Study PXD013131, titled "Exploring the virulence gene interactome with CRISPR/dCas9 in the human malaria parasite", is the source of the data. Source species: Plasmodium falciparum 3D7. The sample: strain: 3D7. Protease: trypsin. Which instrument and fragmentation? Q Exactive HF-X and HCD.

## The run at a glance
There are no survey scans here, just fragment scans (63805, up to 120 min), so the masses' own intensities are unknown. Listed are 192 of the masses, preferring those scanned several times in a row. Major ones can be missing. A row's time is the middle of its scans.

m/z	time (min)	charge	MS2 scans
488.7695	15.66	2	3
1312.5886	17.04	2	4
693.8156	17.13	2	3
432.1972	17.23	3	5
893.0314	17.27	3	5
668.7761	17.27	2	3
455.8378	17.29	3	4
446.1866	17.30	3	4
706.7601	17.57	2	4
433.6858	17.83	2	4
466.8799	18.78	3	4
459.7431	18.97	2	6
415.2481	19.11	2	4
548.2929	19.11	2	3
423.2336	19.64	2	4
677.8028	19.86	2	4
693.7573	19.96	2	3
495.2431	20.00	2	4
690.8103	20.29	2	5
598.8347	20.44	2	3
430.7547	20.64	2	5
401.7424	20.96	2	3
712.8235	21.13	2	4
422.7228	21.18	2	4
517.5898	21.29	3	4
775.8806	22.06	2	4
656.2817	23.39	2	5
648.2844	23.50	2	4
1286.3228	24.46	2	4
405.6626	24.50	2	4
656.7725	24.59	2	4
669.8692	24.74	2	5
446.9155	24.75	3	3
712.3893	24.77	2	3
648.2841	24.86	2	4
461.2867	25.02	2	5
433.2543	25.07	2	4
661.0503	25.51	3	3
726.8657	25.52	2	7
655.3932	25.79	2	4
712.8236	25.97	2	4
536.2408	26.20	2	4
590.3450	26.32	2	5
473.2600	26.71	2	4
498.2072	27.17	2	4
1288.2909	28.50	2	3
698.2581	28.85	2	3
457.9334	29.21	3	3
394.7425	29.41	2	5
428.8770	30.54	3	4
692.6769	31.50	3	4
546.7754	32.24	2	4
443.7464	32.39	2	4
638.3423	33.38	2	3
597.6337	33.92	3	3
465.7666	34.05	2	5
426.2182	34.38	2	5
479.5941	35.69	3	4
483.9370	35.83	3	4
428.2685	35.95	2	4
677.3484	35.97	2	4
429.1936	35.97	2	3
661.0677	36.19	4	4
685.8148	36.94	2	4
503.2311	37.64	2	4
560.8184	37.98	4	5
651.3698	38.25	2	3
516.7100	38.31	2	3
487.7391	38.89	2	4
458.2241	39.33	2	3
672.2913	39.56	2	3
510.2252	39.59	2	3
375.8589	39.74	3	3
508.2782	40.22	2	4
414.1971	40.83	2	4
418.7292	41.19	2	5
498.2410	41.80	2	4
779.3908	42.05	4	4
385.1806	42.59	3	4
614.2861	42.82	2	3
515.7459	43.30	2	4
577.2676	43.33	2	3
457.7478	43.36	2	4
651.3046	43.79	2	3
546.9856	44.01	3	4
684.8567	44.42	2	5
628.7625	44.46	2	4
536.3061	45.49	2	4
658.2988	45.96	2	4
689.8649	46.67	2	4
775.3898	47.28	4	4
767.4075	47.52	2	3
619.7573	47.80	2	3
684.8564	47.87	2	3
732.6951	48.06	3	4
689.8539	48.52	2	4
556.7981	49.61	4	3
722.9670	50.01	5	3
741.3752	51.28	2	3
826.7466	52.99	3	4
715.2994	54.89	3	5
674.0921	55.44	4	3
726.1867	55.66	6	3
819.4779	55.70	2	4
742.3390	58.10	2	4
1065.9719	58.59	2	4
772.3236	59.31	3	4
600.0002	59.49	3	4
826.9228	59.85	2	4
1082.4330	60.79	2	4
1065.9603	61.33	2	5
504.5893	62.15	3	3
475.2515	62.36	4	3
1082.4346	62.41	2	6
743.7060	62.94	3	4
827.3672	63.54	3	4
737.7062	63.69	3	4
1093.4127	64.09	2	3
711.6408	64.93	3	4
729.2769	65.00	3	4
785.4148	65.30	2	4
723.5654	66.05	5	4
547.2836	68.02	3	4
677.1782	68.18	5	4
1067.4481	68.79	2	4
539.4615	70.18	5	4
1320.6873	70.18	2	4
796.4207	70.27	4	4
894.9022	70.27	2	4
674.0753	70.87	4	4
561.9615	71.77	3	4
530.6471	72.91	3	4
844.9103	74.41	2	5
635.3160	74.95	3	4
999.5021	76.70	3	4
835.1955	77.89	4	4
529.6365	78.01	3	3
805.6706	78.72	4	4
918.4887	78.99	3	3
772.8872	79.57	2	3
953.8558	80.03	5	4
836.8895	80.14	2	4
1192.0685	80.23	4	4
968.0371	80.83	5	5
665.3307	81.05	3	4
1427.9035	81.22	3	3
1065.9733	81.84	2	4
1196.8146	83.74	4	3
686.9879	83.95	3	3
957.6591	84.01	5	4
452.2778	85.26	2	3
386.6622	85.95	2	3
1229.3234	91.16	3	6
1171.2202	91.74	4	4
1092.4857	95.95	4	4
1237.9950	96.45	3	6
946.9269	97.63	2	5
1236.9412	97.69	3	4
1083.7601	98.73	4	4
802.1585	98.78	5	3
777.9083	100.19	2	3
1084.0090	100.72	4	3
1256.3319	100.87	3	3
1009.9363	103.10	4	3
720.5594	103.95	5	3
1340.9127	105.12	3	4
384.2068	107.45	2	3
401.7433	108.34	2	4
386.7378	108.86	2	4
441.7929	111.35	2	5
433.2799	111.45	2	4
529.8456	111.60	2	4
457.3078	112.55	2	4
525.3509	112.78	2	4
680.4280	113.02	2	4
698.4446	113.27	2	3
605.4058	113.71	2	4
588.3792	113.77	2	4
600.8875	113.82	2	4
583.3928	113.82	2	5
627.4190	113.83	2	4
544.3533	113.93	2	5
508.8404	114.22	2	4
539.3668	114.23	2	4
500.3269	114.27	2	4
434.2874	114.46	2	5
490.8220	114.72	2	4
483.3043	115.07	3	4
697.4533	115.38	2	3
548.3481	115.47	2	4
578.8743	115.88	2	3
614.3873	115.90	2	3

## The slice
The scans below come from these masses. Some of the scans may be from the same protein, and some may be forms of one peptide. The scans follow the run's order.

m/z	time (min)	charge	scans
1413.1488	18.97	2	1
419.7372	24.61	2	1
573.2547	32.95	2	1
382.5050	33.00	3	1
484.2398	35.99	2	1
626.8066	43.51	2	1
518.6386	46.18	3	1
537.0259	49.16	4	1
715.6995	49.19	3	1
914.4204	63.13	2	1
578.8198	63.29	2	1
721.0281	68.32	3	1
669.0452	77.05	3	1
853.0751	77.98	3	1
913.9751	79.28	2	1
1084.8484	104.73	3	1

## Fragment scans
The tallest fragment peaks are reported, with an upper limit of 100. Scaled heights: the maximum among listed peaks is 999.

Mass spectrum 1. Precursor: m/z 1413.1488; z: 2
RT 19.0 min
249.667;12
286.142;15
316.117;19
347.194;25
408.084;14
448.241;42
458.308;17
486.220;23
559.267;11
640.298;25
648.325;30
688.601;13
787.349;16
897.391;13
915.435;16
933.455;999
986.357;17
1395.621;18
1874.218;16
Interpretation: no reliable match

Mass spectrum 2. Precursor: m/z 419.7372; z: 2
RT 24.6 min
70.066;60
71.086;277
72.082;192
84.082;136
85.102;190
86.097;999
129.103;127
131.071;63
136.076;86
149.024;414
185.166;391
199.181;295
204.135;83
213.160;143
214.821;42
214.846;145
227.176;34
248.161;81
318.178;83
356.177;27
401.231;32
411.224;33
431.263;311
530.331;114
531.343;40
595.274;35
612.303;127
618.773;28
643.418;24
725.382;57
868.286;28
Interpretation: IINSYTK
Confidence: highly likely
From: Coatomer subunit gamma (PF3D7_1145100, Q8IHR6)
Peak annotations: 84.082 Imm-K-NH3; 86.097 Imm-L/I; 129.103 y1-H2O; 136.076 Imm-Y; 199.181 a2; 227.176 b2; 248.161 y2; 411.224 y3; 595.274 y5-NH3; 612.303 y5; 725.382 y6

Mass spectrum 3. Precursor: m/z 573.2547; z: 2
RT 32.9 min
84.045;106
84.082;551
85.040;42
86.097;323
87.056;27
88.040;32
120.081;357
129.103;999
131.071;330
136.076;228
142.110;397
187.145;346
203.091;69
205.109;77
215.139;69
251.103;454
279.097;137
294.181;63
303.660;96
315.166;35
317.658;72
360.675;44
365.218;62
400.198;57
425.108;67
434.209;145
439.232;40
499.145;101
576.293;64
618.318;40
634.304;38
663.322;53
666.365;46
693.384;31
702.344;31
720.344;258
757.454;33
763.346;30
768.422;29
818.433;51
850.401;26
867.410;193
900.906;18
Interpretation: DYFGSHTYR
Confidence: almost certain
From: 6-phosphogluconate dehydrogenase, decarboxylating (PF3D7_1454700, Q8IKT2)
Peak annotations: 88.040 a1; 120.081 Imm-F; 136.076 Imm-Y; 251.103 a2; 279.097 b2; 360.675 y6++; 434.209 y7++; 439.232 y3; 576.293 y4; 663.322 y5; 720.344 y6; 867.410 y7

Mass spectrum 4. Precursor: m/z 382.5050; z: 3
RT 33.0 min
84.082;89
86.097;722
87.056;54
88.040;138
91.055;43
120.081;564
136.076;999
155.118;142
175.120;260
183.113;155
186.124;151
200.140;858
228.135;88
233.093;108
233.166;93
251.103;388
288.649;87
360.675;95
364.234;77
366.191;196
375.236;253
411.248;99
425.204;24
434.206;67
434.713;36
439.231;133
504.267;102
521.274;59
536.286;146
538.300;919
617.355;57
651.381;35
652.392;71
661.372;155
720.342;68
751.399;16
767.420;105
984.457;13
The same neutral mass as scan 3, at another charge and at about the same time. Recurring here: scan 3's y3, y6, y6++ and y7++.
Interpretation: DYFGSHTYR
Confidence: almost certain
From: 6-phosphogluconate dehydrogenase, decarboxylating (PF3D7_1454700, Q8IKT2)
Peak annotations: 88.040 a1; 120.081 Imm-F; 136.076 Imm-Y; 175.120 y1; 251.103 a2; 288.649 y4++; 360.675 y6++; 425.204 y7-H2O++; 434.206 y7++; 439.231 y3; 720.342 y6

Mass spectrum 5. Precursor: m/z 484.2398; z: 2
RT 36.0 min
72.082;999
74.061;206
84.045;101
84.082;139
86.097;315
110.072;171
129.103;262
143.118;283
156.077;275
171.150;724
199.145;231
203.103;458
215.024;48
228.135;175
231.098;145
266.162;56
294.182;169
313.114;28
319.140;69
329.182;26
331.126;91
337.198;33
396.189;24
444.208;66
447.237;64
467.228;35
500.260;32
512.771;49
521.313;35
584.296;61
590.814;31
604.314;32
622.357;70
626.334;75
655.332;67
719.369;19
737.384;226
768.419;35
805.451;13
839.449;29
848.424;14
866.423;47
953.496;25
Interpretation: TEDTNIFK
Confidence: almost certain
From: Copper transport protein (PF3D7_1439000, Q8IL79)
Peak annotations: 74.061 a1; 84.045 Imm-E-H2O; 84.082 Imm-K-NH3; 86.097 Imm-L/I; 129.103 y1-H2O; 203.103 a2; 231.098 b2; 294.182 y2; 313.114 int DTN-H2O; 329.182 int TNI; 331.126 int DTN; 444.208 int DTNI; 521.313 y4; 622.357 y5; 719.369 y6-H2O; 737.384 y6; 848.424 y7-H2O; 866.423 y7

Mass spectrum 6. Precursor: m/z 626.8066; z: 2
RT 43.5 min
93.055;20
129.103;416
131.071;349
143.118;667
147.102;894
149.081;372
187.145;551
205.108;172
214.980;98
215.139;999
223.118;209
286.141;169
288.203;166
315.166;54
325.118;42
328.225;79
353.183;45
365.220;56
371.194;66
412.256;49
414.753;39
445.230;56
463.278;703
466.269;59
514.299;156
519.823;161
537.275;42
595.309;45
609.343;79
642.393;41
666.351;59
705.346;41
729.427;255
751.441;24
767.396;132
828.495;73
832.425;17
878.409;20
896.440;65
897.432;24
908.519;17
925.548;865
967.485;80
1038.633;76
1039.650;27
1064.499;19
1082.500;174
Interpretation: AVDAETAETAFK
Confidence: more likely than not
Peak annotations: 129.103 y1-H2O; 143.118 a2; 286.141 b3; 365.220 y3; 466.269 y4; 595.309 y5; 666.351 y6; 767.396 y7; 896.440 y8; 967.485 y9; 1064.499 y10-H2O; 1082.500 y10

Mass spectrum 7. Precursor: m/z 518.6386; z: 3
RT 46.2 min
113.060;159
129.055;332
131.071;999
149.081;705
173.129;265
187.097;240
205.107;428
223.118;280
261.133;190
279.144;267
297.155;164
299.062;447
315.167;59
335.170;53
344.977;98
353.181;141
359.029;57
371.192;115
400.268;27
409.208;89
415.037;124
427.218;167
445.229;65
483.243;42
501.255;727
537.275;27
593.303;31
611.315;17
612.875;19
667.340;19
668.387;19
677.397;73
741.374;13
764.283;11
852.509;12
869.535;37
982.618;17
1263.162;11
Interpretation: TVEELINNLKKPR
Confidence: highly likely
From: 6-phosphogluconate dehydrogenase, decarboxylating (PF3D7_1454700, Q8IKT2)
Peak annotations: 173.129 a2; 400.268 y3; 612.875 y10++; 668.387 y11-H2O++; 677.397 y11++; 852.509 y7-NH3; 869.535 y7; 982.618 y8

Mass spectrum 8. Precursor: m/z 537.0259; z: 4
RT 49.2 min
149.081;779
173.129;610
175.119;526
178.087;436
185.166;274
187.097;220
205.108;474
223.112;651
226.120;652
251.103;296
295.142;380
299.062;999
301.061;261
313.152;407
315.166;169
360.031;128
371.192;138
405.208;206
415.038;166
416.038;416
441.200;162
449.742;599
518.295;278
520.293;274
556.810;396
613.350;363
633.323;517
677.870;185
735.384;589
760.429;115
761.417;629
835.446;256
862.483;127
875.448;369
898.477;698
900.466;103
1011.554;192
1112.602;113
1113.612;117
Interpretation: YSPQSIDELTIHKDITER
Confidence: almost certain
From: Replication factor C subunit 5, putative (PF3D7_1111100, Q8IIQ1)
Peak annotations: 175.119 y1; 226.120 int PQ; 251.103 b2; 295.142 int SPQ-H2O; 313.152 int SPQ; 405.208 y3; 449.742 y7++; 518.295 y4; 556.810 y9++; 613.350 y10++; 633.323 y5; 677.870 y11++; 735.384 y12++; 761.417 y6; 835.446 y14++; 898.477 y7; 1011.554 y8; 1112.602 y9; 1113.612 y9 isotope

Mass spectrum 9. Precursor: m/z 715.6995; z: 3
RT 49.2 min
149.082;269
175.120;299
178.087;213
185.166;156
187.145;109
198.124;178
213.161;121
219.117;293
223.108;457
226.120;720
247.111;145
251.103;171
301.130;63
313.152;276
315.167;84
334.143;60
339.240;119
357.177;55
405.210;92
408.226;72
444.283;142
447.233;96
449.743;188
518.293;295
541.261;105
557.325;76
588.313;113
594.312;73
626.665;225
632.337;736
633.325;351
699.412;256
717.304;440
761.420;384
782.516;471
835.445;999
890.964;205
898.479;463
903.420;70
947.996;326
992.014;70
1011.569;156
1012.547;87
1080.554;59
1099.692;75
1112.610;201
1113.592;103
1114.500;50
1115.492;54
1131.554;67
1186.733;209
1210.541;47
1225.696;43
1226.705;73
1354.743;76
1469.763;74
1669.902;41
The same neutral mass as scan 8, at another charge and at about the same time. Shared peaks include scan 8's y4, y5, y6, y7, y7++, y8, y9 and y14++.
Interpretation: YSPQSIDELTIHKDITER
Confidence: almost certain
From: Replication factor C subunit 5, putative (PF3D7_1111100, Q8IIQ1)
Peak annotations: 175.120 y1; 198.124 int PQ-CO; 223.108 a2; 226.120 int PQ; 251.103 b2; 313.152 int SPQ; 405.210 y3; 449.743 y7++; 518.293 y4; 541.261 int PQSID; 632.337 y16+++; 633.325 y5; 761.420 y6; 835.445 y14++; 890.964 y15-NH3++; 898.479 y7; 947.996 y16++; 1011.569 y8; 1112.610 y9; 1225.696 y10; 1354.743 y11; 1469.763 y12; 1669.902 y14

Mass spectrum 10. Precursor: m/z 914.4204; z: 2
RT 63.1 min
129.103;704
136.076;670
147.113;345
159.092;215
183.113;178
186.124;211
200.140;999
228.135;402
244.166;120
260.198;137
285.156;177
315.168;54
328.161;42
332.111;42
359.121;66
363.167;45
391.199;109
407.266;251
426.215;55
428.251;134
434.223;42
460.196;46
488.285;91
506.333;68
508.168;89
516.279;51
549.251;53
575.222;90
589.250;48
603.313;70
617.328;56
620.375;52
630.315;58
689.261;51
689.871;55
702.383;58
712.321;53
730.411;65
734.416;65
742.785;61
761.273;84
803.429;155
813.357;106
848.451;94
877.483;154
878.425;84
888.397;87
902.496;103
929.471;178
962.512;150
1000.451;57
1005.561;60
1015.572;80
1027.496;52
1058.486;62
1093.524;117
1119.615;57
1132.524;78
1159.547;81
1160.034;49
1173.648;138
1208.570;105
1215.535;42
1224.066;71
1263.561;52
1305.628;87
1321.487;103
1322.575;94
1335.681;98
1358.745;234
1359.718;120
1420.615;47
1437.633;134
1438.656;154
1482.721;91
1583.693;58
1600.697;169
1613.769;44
Interpretation: NIYDNDMNNNNVFLK
Confidence: almost certain
From: Signal recognition particle subunit SRP72, putative (PF3D7_1136400, Q8II00)
Peak annotations: 129.103 y1-H2O; 136.076 Imm-Y; 147.113 y1; 200.140 a2; 228.135 b2; 260.198 y2; 328.161 int NNV; 391.199 b3; 407.266 y3; 506.333 y4; 508.168 int YDND; 620.375 y5; 734.416 y6; 848.451 y7; 962.512 y8; 1208.570 y10; 1420.615 y12-NH3; 1437.633 y12; 1583.693 y13-NH3; 1600.697 y13

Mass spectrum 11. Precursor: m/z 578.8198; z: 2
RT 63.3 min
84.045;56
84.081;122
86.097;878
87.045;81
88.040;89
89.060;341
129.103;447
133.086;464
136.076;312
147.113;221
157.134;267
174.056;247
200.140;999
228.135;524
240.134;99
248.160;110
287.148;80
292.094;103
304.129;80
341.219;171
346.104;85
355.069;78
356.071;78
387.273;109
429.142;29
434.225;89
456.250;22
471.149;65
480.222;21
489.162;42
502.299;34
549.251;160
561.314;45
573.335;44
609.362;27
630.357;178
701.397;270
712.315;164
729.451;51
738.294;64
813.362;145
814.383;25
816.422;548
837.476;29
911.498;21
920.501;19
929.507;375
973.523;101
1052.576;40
Interpretation: NLIDAGADVLR
Confidence: almost certain
From: Inosine-5'-monophosphate dehydrogenase (PF3D7_0920800, Q8I2U5)
Peak annotations: 86.097 Imm-L/I; 88.040 Imm-D; 200.140 a2; 228.135 b2; 341.219 b3; 387.273 y3; 456.250 b4; 502.299 y4; 573.335 y5; 630.357 y6; 701.397 y7; 816.422 y8; 911.498 y9-H2O; 929.507 y9

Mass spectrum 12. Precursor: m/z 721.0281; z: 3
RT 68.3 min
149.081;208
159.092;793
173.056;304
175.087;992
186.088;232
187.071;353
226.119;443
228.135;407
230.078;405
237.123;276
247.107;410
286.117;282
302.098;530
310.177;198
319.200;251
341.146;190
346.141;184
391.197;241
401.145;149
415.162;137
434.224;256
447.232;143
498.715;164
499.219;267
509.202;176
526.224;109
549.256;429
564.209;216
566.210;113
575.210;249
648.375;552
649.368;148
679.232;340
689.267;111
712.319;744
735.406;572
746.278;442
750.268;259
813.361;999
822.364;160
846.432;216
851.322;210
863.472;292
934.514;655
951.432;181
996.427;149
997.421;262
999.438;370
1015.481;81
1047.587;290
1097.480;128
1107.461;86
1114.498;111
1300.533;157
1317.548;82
Interpretation: INYFNQNGYLAQSPQLYK
Confidence: almost certain
From: aspartate--tRNA ligase (PF3D7_0102900, Q8I2B1)
Peak annotations: 228.135 b2; 310.177 y2; 391.197 b3; 648.375 y5; 735.406 y6; 846.432 y7-NH3; 863.472 y7; 951.432 b8; 1047.587 y9; 1097.480 b9-NH3; 1114.498 b9

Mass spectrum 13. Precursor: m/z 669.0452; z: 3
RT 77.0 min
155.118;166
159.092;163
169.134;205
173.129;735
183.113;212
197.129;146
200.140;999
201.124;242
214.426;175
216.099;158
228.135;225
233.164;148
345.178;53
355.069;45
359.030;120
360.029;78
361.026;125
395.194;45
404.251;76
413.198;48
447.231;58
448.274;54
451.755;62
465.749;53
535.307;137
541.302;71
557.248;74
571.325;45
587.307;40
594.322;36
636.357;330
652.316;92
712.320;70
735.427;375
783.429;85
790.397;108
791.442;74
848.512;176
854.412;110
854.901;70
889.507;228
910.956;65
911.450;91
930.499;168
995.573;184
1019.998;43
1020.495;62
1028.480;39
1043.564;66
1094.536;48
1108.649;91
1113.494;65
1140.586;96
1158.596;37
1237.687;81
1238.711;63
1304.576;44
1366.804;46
Interpretation: NLPVSEKEIFIVTSSLTK
Confidence: almost certain
From: Coatomer subunit gamma (PF3D7_1145100, Q8IHR6)
Peak annotations: 200.140 a2; 228.135 b2; 345.178 int SEK; 448.274 y4; 535.307 y5; 541.302 int PVSEK; 636.357 y6; 735.427 y7; 791.442 y14++; 848.512 y8; 889.507 y16++; 995.573 y9; 1108.649 y10; 1140.586 b10-NH3; 1237.687 y11

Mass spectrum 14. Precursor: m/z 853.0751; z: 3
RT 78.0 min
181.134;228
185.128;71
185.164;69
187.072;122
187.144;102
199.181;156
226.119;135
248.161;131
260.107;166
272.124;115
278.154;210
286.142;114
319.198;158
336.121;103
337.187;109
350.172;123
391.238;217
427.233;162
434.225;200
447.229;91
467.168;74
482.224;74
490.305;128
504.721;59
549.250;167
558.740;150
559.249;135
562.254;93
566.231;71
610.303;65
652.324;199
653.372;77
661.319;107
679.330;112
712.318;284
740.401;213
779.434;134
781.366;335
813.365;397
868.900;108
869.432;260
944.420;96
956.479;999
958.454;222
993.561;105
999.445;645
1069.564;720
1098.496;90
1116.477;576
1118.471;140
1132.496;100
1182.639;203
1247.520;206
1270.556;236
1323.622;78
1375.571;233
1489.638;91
Interpretation: MVHNGIEYGDMQLISESYVIMK
Confidence: almost certain
From: 6-phosphogluconate dehydrogenase, decarboxylating (PF3D7_1454700, Q8IKT2)
Peak annotations: 260.107 int MQ; 278.154 y2; 336.121 int YGD; 350.172 int SYV; 391.238 y3; 482.224 b4; 490.305 y4; 558.740 b10++; 652.324 b6; 653.372 y5; 740.401 y6; 781.366 b7; 869.432 y7; 944.420 b8; 956.479 y8; 1069.564 y9; 1116.477 b10; 1182.639 y10; 1247.520 b11; 1375.571 b12

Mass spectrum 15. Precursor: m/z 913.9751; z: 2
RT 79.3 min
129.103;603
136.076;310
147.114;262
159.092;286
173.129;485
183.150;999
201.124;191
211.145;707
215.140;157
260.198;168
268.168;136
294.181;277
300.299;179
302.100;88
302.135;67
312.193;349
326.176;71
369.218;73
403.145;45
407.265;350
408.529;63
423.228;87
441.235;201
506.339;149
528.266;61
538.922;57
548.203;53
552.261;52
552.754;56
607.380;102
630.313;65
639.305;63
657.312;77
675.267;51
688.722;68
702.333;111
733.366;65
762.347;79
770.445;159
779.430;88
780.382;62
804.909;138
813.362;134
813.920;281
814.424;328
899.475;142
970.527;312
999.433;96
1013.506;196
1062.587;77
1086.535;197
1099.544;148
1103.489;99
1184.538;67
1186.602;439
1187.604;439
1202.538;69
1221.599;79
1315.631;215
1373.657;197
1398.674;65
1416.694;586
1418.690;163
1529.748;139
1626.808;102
Interpretation: SIPLTESEAEYTVFLK
Confidence: almost certain
From: Coatomer subunit gamma (PF3D7_1145100, Q8IHR6)
Peak annotations: 129.103 y1-H2O; 136.076 Imm-Y; 147.114 y1; 173.129 a2; 201.124 b2; 260.198 y2; 294.181 int PLT-H2O; 312.193 int PLT; 407.265 y3; 441.235 int PLTE; 506.339 y4; 528.266 int PLTES; 607.380 y5; 657.312 int PLTESE; 770.445 y6; 804.909 y14-H2O++; 813.920 y14++; 814.424 y14++ isotope; 899.475 y7; 970.527 y8; 1186.602 y10; 1187.604 y10 isotope; 1202.538 b11-H2O; 1315.631 y11; 1398.674 y12-H2O; 1416.694 y12; 1529.748 y13; 1626.808 y14

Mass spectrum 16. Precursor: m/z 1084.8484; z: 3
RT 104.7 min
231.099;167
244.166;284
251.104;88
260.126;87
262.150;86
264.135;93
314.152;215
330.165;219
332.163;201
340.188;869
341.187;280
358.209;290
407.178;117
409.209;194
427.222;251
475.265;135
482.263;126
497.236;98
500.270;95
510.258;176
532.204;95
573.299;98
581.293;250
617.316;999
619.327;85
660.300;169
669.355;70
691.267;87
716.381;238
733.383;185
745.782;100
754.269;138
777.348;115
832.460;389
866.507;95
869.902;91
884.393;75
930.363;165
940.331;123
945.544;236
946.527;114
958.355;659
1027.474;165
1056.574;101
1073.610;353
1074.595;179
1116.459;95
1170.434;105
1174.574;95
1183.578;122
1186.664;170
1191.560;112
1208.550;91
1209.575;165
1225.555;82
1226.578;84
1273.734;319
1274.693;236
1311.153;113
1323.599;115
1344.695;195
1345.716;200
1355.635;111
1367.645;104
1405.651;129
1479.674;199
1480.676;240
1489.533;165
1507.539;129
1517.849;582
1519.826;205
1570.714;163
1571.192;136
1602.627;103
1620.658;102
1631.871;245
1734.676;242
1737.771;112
Interpretation: ENEHDEGFPDSYSINPFSIQIVDFINPK selected as M+1
Confidence: almost certain
From: Coatomer subunit gamma (PF3D7_1145100, Q8IHR6)
Peak annotations: 244.166 y2; 314.152 int PFS-H2O; 332.163 int PFS; 341.187 y3-NH3; 358.209 y3; 733.383 y6; 745.782 b13-NH3++; 754.269 b6; 832.460 y7; 930.363 a8; 940.331 b8-H2O; 945.544 y8; 958.355 b8; 1056.574 y9-NH3; 1073.610 y9; 1170.434 b10; 1186.664 y10; 1273.734 y11; 1489.533 b13-H2O; 1507.539 b13; 1517.849 y13; 1602.627 b14-H2O; 1620.658 b14; 1631.871 y14; 1734.676 b15

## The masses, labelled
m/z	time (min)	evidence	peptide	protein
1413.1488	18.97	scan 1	unassigned	-
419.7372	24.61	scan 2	IINSYTK	Coatomer subunit gamma (Q8IHR6)
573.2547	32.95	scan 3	DYFGSHTYR	6-phosphogluconate dehydrogenase, decarboxylating (Q8IKT2)
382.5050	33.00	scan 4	DYFGSHTYR	6-phosphogluconate dehydrogenase, decarboxylating (Q8IKT2)
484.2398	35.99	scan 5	TEDTNIFK	Copper transport protein (Q8IL79)
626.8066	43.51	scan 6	AVDAETAETAFK (uncertain)	-
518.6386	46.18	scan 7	TVEELINNLKKPR	6-phosphogluconate dehydrogenase, decarboxylating (Q8IKT2)
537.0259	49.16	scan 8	YSPQSIDELTIHKDITER	Replication factor C subunit 5, putative (Q8IIQ1)
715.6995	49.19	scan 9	YSPQSIDELTIHKDITER	Replication factor C subunit 5, putative (Q8IIQ1)
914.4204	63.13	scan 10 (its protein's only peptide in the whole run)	NIYDNDMNNNNVFLK	Signal recognition particle subunit SRP72, putative (Q8II00) (rests on one peptide)
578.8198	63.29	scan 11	NLIDAGADVLR	Inosine-5'-monophosphate dehydrogenase (Q8I2U5)
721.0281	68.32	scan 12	INYFNQNGYLAQSPQLYK	aspartate--tRNA ligase (Q8I2B1)
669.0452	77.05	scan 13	NLPVSEKEIFIVTSSLTK	Coatomer subunit gamma (Q8IHR6)
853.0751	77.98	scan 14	MVHNGIEYGDMQLISESYVIMK	6-phosphogluconate dehydrogenase, decarboxylating (Q8IKT2)
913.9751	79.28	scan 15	SIPLTESEAEYTVFLK	Coatomer subunit gamma (Q8IHR6)
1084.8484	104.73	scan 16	ENEHDEGFPDSYSINPFSIQIVDFINPK selected as M+1	Coatomer subunit gamma (Q8IHR6)

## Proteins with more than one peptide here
- Scans 2, 13, 15 and 16: 4 peptides of Coatomer subunit gamma (PF3D7_1145100, Q8IHR6). These scans cover residues 106-123, 227-233, 805-820 and 930-957 of its 1068 residues.
- Scans 3, 4, 7 and 14: 3 peptides of 6-phosphogluconate dehydrogenase, decarboxylating (PF3D7_1454700, Q8IKT2). These scans cover residues 56-68, 183-204 and 448-456 of its 468 residues.